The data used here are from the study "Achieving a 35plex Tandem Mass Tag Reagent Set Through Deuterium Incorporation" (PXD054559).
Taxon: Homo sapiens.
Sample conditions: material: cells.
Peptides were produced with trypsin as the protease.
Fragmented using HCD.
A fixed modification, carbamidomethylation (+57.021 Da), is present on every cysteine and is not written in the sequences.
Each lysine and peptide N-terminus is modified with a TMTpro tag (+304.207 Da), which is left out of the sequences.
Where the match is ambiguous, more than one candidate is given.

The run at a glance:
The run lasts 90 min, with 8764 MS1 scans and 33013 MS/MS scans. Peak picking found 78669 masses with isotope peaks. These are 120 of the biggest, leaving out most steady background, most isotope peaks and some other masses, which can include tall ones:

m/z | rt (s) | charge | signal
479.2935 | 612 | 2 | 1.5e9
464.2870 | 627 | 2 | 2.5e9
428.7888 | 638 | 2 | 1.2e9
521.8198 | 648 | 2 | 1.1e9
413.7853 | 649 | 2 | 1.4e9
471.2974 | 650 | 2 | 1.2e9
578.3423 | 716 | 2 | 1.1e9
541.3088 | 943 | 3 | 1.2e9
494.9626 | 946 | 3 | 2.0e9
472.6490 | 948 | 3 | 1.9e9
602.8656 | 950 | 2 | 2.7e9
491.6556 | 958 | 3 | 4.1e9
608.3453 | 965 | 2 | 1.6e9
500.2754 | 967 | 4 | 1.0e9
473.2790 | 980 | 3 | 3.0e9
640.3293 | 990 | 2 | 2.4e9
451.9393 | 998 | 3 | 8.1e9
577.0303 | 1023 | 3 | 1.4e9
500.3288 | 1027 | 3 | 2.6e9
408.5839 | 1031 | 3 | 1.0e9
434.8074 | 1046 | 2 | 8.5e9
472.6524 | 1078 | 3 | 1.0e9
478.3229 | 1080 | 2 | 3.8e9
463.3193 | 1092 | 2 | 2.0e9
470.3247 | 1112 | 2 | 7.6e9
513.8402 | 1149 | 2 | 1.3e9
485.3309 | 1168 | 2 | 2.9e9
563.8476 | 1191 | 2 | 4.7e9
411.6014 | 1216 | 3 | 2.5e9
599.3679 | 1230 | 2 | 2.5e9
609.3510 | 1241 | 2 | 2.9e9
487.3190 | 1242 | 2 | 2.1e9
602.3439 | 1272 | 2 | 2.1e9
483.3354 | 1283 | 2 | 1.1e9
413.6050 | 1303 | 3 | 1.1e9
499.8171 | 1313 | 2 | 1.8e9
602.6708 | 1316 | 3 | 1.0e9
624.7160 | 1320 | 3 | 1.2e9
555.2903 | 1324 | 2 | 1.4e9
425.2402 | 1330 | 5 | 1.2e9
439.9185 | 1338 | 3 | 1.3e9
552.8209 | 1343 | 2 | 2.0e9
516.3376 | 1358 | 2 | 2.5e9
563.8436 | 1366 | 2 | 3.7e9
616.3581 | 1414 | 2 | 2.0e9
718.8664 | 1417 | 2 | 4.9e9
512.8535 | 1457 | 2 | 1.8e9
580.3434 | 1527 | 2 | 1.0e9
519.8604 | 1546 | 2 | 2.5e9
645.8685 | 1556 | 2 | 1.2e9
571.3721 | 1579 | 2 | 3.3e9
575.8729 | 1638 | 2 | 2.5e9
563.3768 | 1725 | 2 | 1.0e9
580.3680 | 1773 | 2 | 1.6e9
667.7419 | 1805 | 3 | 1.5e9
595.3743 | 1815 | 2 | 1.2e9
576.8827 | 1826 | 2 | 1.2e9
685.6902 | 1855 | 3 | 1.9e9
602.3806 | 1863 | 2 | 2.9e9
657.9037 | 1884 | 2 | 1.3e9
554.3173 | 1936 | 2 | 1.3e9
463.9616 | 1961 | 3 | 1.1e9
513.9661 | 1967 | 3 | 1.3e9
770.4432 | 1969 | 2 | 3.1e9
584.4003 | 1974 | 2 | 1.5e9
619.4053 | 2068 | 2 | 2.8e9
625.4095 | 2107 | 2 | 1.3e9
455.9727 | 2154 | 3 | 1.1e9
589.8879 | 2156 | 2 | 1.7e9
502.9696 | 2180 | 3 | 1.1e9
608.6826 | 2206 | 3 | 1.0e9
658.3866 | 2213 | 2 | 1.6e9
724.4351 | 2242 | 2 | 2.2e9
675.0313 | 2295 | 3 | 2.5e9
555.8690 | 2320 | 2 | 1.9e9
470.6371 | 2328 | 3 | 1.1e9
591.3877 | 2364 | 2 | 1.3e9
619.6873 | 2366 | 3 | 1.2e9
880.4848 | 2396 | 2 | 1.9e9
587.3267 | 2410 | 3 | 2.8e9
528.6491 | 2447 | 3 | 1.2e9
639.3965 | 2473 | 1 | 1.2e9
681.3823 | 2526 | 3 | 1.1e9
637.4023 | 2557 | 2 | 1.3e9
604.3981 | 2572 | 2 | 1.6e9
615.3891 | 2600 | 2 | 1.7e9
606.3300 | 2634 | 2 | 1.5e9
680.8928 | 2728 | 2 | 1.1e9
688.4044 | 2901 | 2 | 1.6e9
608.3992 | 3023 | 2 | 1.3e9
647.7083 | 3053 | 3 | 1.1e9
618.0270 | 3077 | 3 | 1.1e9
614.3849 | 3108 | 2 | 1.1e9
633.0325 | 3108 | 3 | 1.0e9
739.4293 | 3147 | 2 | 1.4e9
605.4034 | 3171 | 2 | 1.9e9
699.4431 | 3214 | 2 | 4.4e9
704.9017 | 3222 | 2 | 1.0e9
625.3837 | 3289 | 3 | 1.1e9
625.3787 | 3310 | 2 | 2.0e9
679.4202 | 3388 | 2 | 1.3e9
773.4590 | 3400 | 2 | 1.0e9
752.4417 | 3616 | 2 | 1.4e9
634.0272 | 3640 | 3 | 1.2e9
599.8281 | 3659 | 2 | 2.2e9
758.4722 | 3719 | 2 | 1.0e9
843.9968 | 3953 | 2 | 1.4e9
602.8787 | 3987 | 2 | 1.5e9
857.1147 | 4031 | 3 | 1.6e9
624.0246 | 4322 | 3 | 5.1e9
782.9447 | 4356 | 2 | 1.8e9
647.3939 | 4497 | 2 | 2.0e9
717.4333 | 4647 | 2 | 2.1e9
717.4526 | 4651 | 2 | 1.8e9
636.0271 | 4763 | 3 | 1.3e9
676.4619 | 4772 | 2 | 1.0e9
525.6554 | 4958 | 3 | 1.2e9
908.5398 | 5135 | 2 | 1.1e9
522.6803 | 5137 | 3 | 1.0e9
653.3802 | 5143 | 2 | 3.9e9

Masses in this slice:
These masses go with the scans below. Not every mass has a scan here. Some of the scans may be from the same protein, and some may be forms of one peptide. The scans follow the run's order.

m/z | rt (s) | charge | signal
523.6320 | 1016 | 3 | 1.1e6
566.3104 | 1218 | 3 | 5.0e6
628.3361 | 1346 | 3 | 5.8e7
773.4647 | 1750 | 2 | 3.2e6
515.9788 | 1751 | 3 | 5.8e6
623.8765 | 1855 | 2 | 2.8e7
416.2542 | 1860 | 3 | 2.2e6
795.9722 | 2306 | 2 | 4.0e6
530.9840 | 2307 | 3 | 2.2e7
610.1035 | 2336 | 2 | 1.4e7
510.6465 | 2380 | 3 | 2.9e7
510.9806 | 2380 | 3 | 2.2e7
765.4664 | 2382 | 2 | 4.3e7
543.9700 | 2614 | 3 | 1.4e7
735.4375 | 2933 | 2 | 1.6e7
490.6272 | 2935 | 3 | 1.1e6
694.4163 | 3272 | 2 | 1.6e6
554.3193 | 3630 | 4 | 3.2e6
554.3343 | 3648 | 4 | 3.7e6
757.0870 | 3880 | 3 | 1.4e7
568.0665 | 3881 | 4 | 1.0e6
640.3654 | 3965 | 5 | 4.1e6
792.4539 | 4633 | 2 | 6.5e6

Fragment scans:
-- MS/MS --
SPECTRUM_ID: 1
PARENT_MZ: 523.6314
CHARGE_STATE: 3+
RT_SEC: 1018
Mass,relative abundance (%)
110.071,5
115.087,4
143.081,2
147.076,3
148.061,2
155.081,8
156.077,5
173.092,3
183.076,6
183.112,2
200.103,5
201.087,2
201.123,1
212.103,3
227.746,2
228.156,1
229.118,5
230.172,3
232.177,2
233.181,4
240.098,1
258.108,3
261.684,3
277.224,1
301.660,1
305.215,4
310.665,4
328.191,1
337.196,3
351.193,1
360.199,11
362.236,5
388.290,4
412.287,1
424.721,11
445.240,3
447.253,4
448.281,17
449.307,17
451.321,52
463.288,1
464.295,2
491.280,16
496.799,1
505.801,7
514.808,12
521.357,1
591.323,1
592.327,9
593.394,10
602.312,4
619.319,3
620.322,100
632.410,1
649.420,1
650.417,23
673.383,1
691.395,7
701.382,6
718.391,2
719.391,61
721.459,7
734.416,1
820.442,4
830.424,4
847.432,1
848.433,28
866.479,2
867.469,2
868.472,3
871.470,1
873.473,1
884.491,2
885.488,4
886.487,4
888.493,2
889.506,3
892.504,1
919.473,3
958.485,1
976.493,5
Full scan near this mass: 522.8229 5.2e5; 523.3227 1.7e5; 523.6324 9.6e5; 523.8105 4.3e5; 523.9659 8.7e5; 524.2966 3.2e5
Assignment: GEEVEAGAAK
ID confidence: 99%
Other possibilities: none close
Interpreted peaks: internal-AA-CO at 115.087; internal-AA at 143.081; internal-EA-CO at 173.092; internal-EA-H2O at 183.076; internal-AGA at 200.103; internal-EA at 201.087; internal-EV-CO at 201.123; internal-EV at 229.118; internal-EAG-H2O at 240.098; internal-EAG at 258.108; y2++ at 261.684; tag ion at 305.215; b1 at 362.236; y1 at 451.321; a2 at 463.288; b2 at 491.280; a3 at 592.327; y3 at 593.394; b3-H2O at 602.312; b3 at 620.322; y4-H2O at 632.410; y4 at 650.417; a4 at 691.395; b4-H2O at 701.382; b4 at 719.391; y5 at 721.459; a5 at 820.442; b5-H2O at 830.424; b5 at 848.433; b6 at 919.473; b7-H2O at 958.485; b7 at 976.493

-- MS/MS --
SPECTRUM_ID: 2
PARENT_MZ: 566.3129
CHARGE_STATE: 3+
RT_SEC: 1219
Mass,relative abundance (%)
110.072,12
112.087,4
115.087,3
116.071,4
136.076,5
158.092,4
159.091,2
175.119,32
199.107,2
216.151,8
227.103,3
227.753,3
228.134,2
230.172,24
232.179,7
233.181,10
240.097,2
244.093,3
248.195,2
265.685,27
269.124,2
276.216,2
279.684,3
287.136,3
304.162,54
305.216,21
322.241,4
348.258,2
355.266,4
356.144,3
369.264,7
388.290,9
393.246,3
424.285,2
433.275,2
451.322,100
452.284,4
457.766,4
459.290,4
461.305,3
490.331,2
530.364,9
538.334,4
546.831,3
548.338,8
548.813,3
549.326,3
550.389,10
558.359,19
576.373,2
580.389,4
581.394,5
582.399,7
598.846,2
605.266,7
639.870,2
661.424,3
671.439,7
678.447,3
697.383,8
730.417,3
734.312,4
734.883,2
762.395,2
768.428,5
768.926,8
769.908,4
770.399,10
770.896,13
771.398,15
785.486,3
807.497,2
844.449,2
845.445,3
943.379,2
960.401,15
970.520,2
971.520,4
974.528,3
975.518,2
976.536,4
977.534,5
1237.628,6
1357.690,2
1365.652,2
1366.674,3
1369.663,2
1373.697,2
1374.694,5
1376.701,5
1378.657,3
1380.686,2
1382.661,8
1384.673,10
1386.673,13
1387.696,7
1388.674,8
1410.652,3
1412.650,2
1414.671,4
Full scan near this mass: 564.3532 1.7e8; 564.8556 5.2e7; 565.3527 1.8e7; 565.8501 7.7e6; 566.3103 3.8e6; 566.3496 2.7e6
Assignment: KPEEWDER
ID confidence: 90%
Other possibilities: none close
Interpreted peaks: immonium R-NH3 at 112.087; y1-NH3 at 158.092; immonium W at 159.091; y1 at 175.119; y2-NH3 at 287.136; y2 at 304.162; tag ion at 305.216; internal-PEE at 356.144; b1++ at 369.264; b4++ at 546.831; y4 at 605.266; b5++ at 639.870; b6++ at 697.383; y5 at 734.312; y7-NH3 at 943.379; y7 at 960.401

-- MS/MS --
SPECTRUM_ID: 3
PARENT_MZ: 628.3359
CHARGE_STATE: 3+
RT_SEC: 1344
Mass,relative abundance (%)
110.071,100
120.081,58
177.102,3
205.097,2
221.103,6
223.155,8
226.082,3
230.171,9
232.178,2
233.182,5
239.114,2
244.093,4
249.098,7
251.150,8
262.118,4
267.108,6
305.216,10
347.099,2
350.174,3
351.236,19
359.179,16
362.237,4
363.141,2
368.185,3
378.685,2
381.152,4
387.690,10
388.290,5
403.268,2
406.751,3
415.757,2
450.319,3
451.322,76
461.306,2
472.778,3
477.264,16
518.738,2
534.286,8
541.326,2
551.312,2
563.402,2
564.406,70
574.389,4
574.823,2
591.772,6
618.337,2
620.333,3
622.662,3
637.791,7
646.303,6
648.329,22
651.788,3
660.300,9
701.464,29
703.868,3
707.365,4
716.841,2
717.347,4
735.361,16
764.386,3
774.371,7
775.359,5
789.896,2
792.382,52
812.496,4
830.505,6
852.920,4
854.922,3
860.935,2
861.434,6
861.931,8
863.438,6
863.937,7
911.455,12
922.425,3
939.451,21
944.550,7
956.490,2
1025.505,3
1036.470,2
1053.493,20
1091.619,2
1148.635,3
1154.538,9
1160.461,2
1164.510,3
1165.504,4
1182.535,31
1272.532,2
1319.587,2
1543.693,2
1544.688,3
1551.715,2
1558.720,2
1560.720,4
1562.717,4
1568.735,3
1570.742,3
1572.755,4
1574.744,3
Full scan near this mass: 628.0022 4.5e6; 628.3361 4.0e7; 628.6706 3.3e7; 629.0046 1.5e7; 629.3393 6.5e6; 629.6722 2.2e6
Assignment: GDGNSGFNEHLK
ID confidence: 99%
Other possibilities: none close
Interpreted peaks: immonium H at 110.071; immonium F at 120.081; internal-GF-CO at 177.102; internal-GF at 205.097; internal-HL-CO at 223.155; internal-NE-H2O at 226.082; internal-EH-CO at 239.114; internal-NE at 244.093; internal-EH-H2O at 249.098; internal-HL at 251.150; internal-FN at 262.118; internal-EH at 267.108; tag ion at 305.216; y3++ at 351.236; b1 at 362.237; internal-NEH-H2O at 363.141; internal-NEH at 381.152; y4-H2O++ at 406.751; y4++ at 415.757; y1 at 451.322; y5++ at 472.778; b2 at 477.264; b3 at 534.286; y2 at 564.406; y7++ at 574.823; y8++ at 618.337; a4 at 620.333; precursor-NH3+++ at 622.662; b4 at 648.329; b10-NH3++ at 651.788; b10++ at 660.300; y3 at 701.464; y10++ at 703.868; a5 at 707.365; b11++ at 716.841; b5-H2O at 717.347; b5 at 735.361; a6 at 764.386; b6-H2O at 774.371; b6-NH3 at 775.359; b6 at 792.382; y4-H2O at 812.496; y4 at 830.505; a7 at 911.455; b7-NH3 at 922.425; b7 at 939.451; y5 at 944.550; a8 at 1025.505; b8-NH3 at 1036.470; b8 at 1053.493; y6 at 1091.619; y7 at 1148.635; a9 at 1154.538; b9-NH3 at 1165.504; b9 at 1182.535; b10 at 1319.587

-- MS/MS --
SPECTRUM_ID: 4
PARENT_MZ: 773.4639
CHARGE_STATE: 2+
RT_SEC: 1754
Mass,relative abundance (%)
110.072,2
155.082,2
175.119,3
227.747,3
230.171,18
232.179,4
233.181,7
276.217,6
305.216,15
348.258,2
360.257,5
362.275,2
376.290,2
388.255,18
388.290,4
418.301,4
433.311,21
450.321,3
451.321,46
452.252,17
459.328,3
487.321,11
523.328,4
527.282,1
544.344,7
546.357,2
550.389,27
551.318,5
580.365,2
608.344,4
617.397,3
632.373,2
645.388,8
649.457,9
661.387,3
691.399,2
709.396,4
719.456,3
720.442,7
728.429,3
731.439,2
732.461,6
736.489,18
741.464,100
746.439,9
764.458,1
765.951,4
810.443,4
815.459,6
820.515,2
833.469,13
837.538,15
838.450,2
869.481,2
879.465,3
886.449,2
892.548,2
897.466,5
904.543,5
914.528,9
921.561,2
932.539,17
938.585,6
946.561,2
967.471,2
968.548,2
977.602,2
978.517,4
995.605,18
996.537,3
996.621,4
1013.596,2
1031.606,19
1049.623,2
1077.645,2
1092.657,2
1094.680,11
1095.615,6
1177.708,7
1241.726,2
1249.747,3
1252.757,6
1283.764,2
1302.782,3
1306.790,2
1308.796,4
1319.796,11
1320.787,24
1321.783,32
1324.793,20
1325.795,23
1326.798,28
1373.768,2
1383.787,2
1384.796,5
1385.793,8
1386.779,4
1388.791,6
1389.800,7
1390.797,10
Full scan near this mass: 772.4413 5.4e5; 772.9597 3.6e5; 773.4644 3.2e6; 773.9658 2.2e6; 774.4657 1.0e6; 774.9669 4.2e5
Assignment: M[Oxidation]VGTTSVVK
ID confidence: 99%
Other possibilities: none close
Interpreted peaks: tag ion at 305.216; y1-H2O at 433.311; y1 at 451.321; b1 at 452.252; b2-CH4SO at 487.321; a2 at 523.328; b3-CH4SO at 544.344; y2 at 550.389; b2 at 551.318; b3 at 608.344; b4-CH4SO at 645.388; y3 at 649.457; b4 at 709.396; y4-NH3 at 719.456; y4 at 736.489; precursor-CH4SO++ at 741.464; b5-CH4SO at 746.439; precursor-H2O++ at 764.458; b5 at 810.443; y5-NH3 at 820.515; b6-CH4SO at 833.469; y5 at 837.538; b6-H2O at 879.465; b6 at 897.466; y6-NH3 at 921.561; b7-CH4SO at 932.539; y6 at 938.585; a7 at 968.548; y7-H2O at 977.602; b7-H2O at 978.517; y7 at 995.605; b7 at 996.537; b8-CH4SO at 1031.606; y8-NH3 at 1077.645; y8 at 1094.680; b8 at 1095.615

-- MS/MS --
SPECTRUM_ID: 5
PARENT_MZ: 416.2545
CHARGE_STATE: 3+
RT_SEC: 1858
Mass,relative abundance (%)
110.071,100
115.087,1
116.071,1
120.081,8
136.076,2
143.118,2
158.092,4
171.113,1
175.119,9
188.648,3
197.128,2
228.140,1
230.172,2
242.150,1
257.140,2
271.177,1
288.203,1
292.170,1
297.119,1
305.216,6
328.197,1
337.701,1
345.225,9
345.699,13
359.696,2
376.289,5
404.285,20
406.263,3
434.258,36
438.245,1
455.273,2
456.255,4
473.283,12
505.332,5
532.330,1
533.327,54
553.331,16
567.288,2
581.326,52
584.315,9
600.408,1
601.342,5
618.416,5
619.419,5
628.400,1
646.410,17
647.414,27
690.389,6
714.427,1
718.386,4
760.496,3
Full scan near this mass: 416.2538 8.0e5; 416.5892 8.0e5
Assignment: VELQQGLR
ID confidence: 99%
Other possibilities: none close
Interpreted peaks: y1-NH3 at 158.092; y1 at 175.119; y2-NH3 at 271.177; y2 at 288.203; tag ion at 305.216; y3-NH3 at 328.197; y3 at 345.225; a1 at 376.289; b1 at 404.285; y4-H2O at 455.273; y4-NH3 at 456.255; y4 at 473.283; a2 at 505.332; b2 at 533.327; y5-NH3 at 584.315; y5 at 601.342; a3 at 618.416; b3-H2O at 628.400; b3 at 646.410; y6 at 714.427

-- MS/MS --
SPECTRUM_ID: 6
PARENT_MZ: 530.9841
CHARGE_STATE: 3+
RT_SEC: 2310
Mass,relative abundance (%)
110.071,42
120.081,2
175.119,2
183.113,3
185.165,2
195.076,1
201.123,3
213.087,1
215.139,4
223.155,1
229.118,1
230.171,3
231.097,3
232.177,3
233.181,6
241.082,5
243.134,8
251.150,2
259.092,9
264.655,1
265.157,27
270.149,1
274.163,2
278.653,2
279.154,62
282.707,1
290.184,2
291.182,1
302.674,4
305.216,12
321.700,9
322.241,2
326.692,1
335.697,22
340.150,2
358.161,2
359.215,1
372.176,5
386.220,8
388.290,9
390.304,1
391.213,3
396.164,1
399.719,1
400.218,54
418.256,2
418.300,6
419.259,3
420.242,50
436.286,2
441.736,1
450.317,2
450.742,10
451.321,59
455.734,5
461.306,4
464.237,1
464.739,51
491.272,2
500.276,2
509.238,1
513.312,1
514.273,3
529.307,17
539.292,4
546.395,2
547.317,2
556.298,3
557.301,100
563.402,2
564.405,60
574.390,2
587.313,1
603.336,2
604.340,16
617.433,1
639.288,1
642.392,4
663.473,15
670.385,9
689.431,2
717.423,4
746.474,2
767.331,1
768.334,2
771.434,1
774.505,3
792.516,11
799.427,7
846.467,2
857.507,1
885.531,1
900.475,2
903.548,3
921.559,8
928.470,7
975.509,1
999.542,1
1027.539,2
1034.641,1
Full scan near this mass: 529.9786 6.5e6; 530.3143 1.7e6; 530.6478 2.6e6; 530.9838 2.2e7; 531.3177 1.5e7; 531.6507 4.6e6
Assignment: DHLEEVLK
ID confidence: 99%
Other possibilities: none close
Interpreted peaks: immonium H at 110.071; internal-EV-CO at 201.123; internal-LE-CO at 215.139; internal-HL-CO at 223.155; internal-EV at 229.118; internal-EE-CO at 231.097; internal-EE-H2O at 241.082; internal-LE at 243.134; internal-HL at 251.150; internal-EE at 259.092; b2-H2O++ at 270.149; b2++ at 279.154; y2++ at 282.707; tag ion at 305.216; b3-H2O++ at 326.692; b3++ at 335.697; internal-EEV-H2O at 340.150; internal-EEV at 358.161; internal-LEE at 372.176; b4-H2O++ at 391.213; b4++ at 400.218; b1 at 420.242; y1 at 451.321; b5-H2O++ at 455.734; b5++ at 464.739; internal-HLEE at 509.238; b6++ at 514.273; a2 at 529.307; b2-H2O at 539.292; y2-H2O at 546.395; b2 at 557.301; y2 at 564.405; a3 at 642.392; y3 at 663.473; b3 at 670.385; a4 at 771.434; y4-H2O at 774.505; y4 at 792.516; b4 at 799.427; a5 at 900.475; y5-H2O at 903.548; y5 at 921.559; b5 at 928.470; a6 at 999.542; b6 at 1027.539; y6 at 1034.641

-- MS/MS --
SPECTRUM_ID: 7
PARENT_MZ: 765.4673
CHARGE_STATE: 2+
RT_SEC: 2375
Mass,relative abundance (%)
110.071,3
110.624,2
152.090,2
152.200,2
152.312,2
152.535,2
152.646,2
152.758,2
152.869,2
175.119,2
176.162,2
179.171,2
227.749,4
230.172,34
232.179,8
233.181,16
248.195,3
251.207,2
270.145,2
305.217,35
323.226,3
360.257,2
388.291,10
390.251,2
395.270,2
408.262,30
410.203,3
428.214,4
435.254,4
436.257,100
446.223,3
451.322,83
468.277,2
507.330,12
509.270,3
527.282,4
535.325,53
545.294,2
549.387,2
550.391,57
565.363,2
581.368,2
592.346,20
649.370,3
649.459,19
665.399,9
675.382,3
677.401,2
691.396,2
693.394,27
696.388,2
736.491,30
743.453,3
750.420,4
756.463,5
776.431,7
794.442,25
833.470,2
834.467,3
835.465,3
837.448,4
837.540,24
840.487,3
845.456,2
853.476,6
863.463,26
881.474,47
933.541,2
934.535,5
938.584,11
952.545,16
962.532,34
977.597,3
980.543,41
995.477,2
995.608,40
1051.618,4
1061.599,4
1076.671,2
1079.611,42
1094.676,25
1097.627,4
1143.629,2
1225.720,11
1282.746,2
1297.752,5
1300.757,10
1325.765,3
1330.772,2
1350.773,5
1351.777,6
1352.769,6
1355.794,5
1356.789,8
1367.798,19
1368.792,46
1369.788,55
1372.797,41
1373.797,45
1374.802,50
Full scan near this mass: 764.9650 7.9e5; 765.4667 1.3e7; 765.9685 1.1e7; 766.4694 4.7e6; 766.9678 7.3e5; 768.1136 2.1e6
Compared with scan 4, the neutral mass is about 15.99 Da lighter. Recurring here: that scan's y1, y2, y3, y4, y5, y6, y7 and y8. Moved by the same mass: that scan's b1 to 436.257, b2 to 535.325, b3 to 592.346, b4 to 693.394, b5 to 794.442.
Assignment: MVGTTSVVK
ID confidence: 99%
Other possibilities: none close
Interpreted peaks: tag ion at 305.217; a1 at 408.262; b1 at 436.257; y1 at 451.322; a2 at 507.330; b2 at 535.325; y2 at 550.391; b3 at 592.346; y3 at 649.459; a4 at 665.399; b4-H2O at 675.382; b4 at 693.394; y4 at 736.491; precursor-H2O++ at 756.463; b5-H2O at 776.431; b5 at 794.442; y5 at 837.540; a6 at 853.476; b6-H2O at 863.463; b6 at 881.474; y6 at 938.584; a7 at 952.545; b7-H2O at 962.532; y7-H2O at 977.597; b7 at 980.543; y7 at 995.608; a8 at 1051.618; b8-H2O at 1061.599; y8-H2O at 1076.671; b8 at 1079.611; y8 at 1094.676

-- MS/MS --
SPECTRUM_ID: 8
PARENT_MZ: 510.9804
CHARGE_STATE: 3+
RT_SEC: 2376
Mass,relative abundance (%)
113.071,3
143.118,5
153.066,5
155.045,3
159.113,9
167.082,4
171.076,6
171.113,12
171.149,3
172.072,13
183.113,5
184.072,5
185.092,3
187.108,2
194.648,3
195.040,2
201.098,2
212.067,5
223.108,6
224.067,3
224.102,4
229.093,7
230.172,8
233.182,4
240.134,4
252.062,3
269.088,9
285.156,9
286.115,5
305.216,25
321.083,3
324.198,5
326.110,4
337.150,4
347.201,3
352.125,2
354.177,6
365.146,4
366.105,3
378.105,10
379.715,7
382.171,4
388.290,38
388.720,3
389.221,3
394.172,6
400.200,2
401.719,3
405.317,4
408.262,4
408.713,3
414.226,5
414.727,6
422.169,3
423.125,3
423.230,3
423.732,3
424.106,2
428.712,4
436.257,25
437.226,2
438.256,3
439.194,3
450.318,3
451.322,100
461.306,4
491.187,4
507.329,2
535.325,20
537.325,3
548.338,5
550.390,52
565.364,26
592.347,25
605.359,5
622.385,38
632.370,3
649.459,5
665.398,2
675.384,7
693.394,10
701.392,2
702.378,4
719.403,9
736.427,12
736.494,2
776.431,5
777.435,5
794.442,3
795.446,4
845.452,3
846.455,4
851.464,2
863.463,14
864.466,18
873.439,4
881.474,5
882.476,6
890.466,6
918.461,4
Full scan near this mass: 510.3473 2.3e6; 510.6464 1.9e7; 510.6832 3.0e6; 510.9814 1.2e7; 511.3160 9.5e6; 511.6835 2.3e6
Assignment: MVGTTSVVK picked at isotope +1
ID confidence: 99%
Other possibilities: none close
Interpreted peaks: tag ion at 305.216; a1 at 408.262; b1 at 436.257; y1 at 451.322; a2 at 507.329; b2 at 535.325; y2 at 550.390; b3 at 592.347; y3 at 649.459; a4 at 665.398; b4-H2O at 675.384; b4 at 693.394; y4 at 736.494; b5-H2O at 776.431; b5-H2O M+1 at 777.435; b5 at 794.442; b5 M+1 at 795.446; b6-H2O at 863.463; b6-H2O M+1 at 864.466; b6 at 881.474; b6 M+1 at 882.476

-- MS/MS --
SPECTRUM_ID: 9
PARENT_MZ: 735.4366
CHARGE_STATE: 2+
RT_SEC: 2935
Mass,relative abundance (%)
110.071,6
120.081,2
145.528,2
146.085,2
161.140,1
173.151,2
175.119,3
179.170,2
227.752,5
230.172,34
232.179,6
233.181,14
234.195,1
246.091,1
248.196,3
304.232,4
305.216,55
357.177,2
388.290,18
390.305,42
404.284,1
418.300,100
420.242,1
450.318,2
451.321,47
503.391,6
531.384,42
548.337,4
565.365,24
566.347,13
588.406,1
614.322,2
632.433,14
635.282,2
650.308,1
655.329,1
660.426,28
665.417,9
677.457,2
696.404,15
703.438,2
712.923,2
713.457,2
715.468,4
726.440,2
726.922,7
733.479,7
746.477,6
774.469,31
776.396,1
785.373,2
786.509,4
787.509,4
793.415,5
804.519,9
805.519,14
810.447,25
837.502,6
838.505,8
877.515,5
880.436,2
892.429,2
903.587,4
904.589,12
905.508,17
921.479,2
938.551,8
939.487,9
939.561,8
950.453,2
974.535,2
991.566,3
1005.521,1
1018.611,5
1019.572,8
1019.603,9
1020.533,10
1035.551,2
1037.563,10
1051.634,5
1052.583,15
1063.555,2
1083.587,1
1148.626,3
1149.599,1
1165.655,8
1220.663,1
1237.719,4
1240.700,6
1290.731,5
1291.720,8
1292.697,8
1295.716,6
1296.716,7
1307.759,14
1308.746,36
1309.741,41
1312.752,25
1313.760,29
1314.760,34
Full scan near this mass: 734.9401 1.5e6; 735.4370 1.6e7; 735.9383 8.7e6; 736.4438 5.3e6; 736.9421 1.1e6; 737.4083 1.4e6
Assignment: LLENMNK
ID confidence: 99%
Other possibilities: none close
Interpreted peaks: internal-NM at 246.091; tag ion at 305.216; internal-LEN at 357.177; a1 at 390.305; b1 at 418.300; y1 at 451.321; a2 at 503.391; b2 at 531.384; y2-NH3 at 548.337; y2 at 565.365; a3 at 632.433; b3 at 660.426; y3 at 696.404; precursor-H2O++ at 726.440; precursor-NH3++ at 726.922; a4 at 746.477; b4 at 774.469; y4-NH3 at 793.415; y4 at 810.447; a5 at 877.515; b5 at 905.508; y5-H2O at 921.479; y5 at 939.487; y6-NH3 at 1035.551; y6 at 1052.583

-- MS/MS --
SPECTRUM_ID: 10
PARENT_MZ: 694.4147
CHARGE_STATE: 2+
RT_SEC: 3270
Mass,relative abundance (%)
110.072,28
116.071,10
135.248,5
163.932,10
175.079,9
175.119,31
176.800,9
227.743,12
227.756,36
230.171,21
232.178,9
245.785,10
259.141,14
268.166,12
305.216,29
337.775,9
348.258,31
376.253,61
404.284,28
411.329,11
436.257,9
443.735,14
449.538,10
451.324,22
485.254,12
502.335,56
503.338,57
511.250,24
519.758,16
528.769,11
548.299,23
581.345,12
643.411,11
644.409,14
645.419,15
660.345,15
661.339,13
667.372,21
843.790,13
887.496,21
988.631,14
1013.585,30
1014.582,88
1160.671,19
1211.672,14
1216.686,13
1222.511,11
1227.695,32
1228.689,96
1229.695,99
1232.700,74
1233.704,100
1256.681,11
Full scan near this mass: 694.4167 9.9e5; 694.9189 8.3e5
Assignment: unassigned

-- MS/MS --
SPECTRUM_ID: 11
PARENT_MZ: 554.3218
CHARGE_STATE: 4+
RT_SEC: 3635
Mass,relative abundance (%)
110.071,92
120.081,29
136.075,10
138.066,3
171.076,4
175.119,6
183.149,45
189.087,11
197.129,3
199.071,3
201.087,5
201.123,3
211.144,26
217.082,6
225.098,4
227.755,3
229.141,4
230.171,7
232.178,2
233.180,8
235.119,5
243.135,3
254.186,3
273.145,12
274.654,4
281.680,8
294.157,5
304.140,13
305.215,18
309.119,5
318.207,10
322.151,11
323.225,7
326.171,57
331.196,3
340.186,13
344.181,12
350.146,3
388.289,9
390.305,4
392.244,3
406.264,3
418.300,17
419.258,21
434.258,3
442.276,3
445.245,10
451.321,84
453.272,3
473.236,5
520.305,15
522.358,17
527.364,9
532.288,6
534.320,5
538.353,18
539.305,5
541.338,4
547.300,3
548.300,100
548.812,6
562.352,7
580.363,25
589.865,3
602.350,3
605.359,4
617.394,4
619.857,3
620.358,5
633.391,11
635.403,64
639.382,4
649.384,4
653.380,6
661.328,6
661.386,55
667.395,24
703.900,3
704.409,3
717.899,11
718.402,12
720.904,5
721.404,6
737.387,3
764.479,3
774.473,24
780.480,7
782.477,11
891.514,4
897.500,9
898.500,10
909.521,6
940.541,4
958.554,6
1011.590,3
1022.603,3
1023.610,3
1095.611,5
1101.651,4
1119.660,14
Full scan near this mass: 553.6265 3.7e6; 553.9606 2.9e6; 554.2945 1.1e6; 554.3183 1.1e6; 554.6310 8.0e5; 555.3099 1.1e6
Assignment: NELLPSHPLELSEK
ID confidence: 99%
Other possibilities: none close
Interpreted peaks: immonium H at 110.071; internal-LP-CO at 183.149; internal-SE-CO at 189.087; internal-SE-H2O at 199.071; internal-LS at 201.123; internal-LP at 211.144; internal-SE at 217.082; internal-SH at 225.098; internal-HP at 235.119; internal-EL at 243.135; y2-H2O++ at 281.680; internal-PSH-H2O at 304.140; tag ion at 305.215; internal-PSH at 322.151; internal-PLE at 340.186; b1 at 419.258; y1 at 451.321; internal-ELLP at 453.272; a2 at 520.305; internal-PSHPL at 532.288; b7-H2O++ at 539.305; b2 at 548.300; y2-H2O at 562.352; y2 at 580.363; y8-H2O++ at 619.857; a3 at 633.391; y3-H2O at 649.384; b9++ at 653.380; internal-PSHPLE at 661.328; b3 at 661.386; y3 at 667.395; b10++ at 717.899; b10++ M+1 at 718.402; y10++ at 720.904; y10++ M+1 at 721.404; b4 at 774.473; y4 at 780.480; y5-H2O at 891.514; y5 at 909.521; b6-H2O at 940.541; b6 at 958.554; y6 at 1022.603; y6 M+1 at 1023.610; b7 at 1095.611; y7-H2O at 1101.651; y7 at 1119.660

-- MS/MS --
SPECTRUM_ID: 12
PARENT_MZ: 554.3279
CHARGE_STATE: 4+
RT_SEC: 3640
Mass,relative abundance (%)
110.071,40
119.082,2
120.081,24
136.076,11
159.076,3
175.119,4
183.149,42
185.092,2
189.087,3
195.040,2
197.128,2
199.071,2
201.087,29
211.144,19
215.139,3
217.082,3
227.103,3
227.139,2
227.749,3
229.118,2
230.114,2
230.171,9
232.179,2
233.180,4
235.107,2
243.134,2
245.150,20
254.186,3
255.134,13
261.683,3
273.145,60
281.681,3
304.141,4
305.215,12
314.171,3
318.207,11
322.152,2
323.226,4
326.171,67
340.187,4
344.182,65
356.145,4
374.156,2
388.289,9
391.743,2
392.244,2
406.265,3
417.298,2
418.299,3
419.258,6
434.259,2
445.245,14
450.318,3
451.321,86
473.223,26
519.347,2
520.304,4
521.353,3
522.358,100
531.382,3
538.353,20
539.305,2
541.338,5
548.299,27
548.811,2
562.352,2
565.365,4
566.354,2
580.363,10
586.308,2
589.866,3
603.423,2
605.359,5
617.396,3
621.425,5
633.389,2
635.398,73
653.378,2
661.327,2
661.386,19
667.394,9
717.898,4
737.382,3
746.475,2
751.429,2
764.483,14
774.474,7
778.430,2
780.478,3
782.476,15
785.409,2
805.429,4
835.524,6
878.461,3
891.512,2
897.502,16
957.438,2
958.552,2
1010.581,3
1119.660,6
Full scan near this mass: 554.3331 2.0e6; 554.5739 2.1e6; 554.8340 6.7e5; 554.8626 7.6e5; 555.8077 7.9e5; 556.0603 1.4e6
The same precursor as scan 11 and at about the same time. Shared peaks include that scan's b6, b9++, b10++, y1, y2, y3, y4 and y7.
Assignment: NELLPSHPLELSEK
ID confidence: 90%
Other possibilities: none close
Interpreted peaks: immonium H at 110.071; y2-H2O++ at 281.681; internal-PSH-H2O at 304.141; tag ion at 305.215; internal-PSH at 322.152; internal-PLE at 340.187; b1 at 419.258; y1 at 451.321; a2 at 520.304; b7-H2O++ at 539.305; b2 at 548.299; y2-H2O at 562.352; y2 at 580.363; a3 at 633.389; b9++ at 653.378; internal-PSHPLE at 661.327; b3 at 661.386; y3 at 667.394; b10++ at 717.898; a4 at 746.475; b4 at 774.474; y4 at 780.478; y5-H2O at 891.512; b6 at 958.552; y7 at 1119.660

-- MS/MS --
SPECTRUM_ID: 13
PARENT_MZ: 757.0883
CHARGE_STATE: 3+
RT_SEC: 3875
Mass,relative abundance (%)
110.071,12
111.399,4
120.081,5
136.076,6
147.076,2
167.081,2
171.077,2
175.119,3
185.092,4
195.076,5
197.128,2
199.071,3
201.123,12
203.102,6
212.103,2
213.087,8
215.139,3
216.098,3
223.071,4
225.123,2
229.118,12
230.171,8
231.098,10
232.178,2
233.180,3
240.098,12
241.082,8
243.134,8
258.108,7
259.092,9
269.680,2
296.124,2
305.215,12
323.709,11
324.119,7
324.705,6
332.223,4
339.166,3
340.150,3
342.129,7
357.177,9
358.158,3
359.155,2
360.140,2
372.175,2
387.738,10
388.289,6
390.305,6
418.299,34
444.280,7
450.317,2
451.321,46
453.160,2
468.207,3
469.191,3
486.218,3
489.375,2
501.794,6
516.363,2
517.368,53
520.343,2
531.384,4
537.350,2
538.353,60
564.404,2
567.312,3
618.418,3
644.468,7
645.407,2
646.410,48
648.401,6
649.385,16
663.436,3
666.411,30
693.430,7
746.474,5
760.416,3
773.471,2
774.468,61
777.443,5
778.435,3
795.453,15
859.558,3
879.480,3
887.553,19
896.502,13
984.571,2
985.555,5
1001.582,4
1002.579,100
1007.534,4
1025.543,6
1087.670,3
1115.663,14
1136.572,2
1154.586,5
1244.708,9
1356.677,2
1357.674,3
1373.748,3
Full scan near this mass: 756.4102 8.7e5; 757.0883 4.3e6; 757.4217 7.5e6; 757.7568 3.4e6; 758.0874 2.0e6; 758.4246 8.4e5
Assignment: LVEQLDIEETEQSK
ID confidence: 99%
Other possibilities: none close
Interpreted peaks: internal-VE-CO at 201.123; internal-ET-CO at 203.102; internal-ET-H2O at 213.087; internal-IE-CO at 215.139; internal-QS at 216.098; internal-IE-H2O at 225.123; internal-VE at 229.118; internal-ET at 231.098; internal-EQ-H2O at 240.098; internal-EE-H2O at 241.082; internal-IE at 243.134; internal-EQ at 258.108; internal-EE at 259.092; y2++ at 269.680; tag ion at 305.215; y3-H2O++ at 324.705; internal-VEQ-H2O at 339.166; internal-DIE-H2O at 340.150; internal-EET-H2O at 342.129; internal-VEQ at 357.177; internal-DIE at 358.158; internal-TEQ at 359.155; internal-EET at 360.140; internal-IEE at 372.175; a1 at 390.305; b1 at 418.299; y1 at 451.321; internal-EQLD at 486.218; a2 at 489.375; b2 at 517.368; y2-H2O at 520.343; y2 at 538.353; a3 at 618.418; b3 at 646.410; y3-H2O at 648.401; y3-NH3 at 649.385; y3 at 666.411; a4 at 746.474; b4 at 774.468; y4-H2O at 777.443; y4 at 795.453; a5 at 859.558; y5-NH3 at 879.480; b5 at 887.553; y5 at 896.502; b6-H2O at 984.571; b6-NH3 at 985.555; b6 at 1002.579; y6-H2O at 1007.534; y6 at 1025.543; a7 at 1087.670; b7 at 1115.663; y7-H2O at 1136.572; y7 at 1154.586; b8 at 1244.708; b9 at 1373.748

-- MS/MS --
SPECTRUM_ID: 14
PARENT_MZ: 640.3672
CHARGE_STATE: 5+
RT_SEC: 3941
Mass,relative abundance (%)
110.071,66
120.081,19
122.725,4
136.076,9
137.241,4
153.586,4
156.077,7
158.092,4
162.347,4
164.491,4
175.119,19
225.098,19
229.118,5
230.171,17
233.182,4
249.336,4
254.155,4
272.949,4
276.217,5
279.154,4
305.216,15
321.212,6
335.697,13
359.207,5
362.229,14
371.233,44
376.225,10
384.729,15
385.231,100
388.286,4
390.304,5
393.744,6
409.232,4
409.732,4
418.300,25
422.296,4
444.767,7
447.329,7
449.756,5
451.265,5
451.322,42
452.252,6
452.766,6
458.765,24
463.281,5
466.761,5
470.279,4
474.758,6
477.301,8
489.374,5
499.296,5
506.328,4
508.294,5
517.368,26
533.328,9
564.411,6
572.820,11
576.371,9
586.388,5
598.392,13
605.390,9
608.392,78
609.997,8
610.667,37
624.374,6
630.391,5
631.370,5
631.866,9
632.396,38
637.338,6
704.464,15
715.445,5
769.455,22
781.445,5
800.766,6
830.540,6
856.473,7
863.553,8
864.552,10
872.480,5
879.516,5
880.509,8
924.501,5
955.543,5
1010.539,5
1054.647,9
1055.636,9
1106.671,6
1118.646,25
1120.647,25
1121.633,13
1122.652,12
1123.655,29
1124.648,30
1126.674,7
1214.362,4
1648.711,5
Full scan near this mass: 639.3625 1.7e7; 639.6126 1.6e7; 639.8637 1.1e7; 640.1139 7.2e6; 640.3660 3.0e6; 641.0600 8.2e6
Assignment: not identified

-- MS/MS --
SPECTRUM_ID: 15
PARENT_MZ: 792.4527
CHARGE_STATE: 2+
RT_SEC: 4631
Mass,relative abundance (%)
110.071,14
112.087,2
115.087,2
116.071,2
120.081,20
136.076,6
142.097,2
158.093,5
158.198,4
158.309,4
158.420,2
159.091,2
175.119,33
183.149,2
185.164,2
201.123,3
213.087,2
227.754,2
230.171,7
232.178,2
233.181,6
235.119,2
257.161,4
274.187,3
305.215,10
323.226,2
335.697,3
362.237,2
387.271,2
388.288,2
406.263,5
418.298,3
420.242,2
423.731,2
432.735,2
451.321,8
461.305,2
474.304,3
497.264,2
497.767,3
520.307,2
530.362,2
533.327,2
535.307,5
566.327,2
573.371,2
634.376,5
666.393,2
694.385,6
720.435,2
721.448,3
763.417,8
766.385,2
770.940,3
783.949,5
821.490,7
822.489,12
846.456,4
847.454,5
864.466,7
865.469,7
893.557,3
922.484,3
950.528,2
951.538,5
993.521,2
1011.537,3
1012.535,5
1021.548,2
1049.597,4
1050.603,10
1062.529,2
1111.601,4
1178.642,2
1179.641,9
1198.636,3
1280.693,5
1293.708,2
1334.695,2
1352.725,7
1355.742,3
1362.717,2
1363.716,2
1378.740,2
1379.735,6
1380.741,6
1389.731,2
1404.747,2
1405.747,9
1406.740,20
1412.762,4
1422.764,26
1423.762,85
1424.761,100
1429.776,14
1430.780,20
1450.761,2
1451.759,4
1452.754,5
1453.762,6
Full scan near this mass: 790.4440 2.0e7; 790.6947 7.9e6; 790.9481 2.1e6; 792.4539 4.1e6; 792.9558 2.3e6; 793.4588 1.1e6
Assignment: TEVETFVSLVR
ID confidence: 99%
Other possibilities: none close
Interpreted peaks: immonium R-NH3 at 112.087; immonium F at 120.081; y1-NH3 at 158.093; y1 at 175.119; y2-NH3 at 257.161; y2 at 274.187; tag ion at 305.215; y3 at 387.271; b1 at 406.263; y4 at 474.304; b2 at 535.307; y5 at 573.371; b3 at 634.376; y6 at 720.435; b4 at 763.417; precursor-NH3++ at 783.949; y7 at 821.490; b5-H2O at 846.456; b5-H2O M+1 at 847.454; b5 at 864.466; b5 M+1 at 865.469; y8 at 950.528; b6-H2O at 993.521; b6 at 1011.537; y9 at 1049.597; y10 at 1178.642

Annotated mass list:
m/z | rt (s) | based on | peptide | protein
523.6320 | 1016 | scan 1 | GEEVEAGAAK | ITPR3
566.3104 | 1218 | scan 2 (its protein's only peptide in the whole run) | KPEEWDER | CLGN (rests on one peptide)
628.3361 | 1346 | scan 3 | GDGNSGFNEHLK | TP53BP1
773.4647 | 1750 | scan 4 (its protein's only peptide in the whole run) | M[Oxidation]VGTTSVVK | QRICH1 (rests on one peptide)
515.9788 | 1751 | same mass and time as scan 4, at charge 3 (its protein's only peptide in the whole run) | M[Oxidation]VGTTSVVK | QRICH1 (rests on one peptide)
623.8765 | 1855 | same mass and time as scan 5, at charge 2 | VELQQGLR | MRPS27
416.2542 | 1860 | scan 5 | VELQQGLR | MRPS27
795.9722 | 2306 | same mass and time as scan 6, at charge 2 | DHLEEVLK | ITPR3
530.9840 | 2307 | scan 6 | DHLEEVLK | ITPR3
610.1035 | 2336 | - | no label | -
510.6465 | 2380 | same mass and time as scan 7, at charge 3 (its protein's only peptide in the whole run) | MVGTTSVVK | QRICH1 (rests on one peptide)
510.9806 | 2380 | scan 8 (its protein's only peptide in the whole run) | MVGTTSVVK picked at isotope +1 | QRICH1 (rests on one peptide)
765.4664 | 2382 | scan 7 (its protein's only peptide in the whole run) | MVGTTSVVK | QRICH1 (rests on one peptide)
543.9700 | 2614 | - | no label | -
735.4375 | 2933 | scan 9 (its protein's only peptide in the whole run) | LLENMNK | BLOC1S2 (rests on one peptide)
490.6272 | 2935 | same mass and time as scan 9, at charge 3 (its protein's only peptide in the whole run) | LLENMNK | BLOC1S2 (rests on one peptide)
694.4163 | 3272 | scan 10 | no label | -
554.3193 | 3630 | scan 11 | NELLPSHPLELSEK | POMP
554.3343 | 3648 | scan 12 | NELLPSHPLELSEK | POMP
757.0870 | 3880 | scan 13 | LVEQLDIEETEQSK | MRPS27
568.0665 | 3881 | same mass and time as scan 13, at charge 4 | LVEQLDIEETEQSK | MRPS27
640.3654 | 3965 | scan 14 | no label | -
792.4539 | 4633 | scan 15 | TEVETFVSLVR | ITPR3

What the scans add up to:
- Scans 1, 6 and 15: 3 peptides of Inositol 1,4,5-trisphosphate-gated calcium channel ITPR3 (ITPR3, Q14573). These scans cover residues 229-236, 613-623 and 1136-1145 of its 2671 residues.
- Scans 5 and 13: 2 peptides of Small ribosomal subunit protein mS27 (MRPS27, Q92552). These scans cover residues 234-241 and 313-326 of its 414 residues.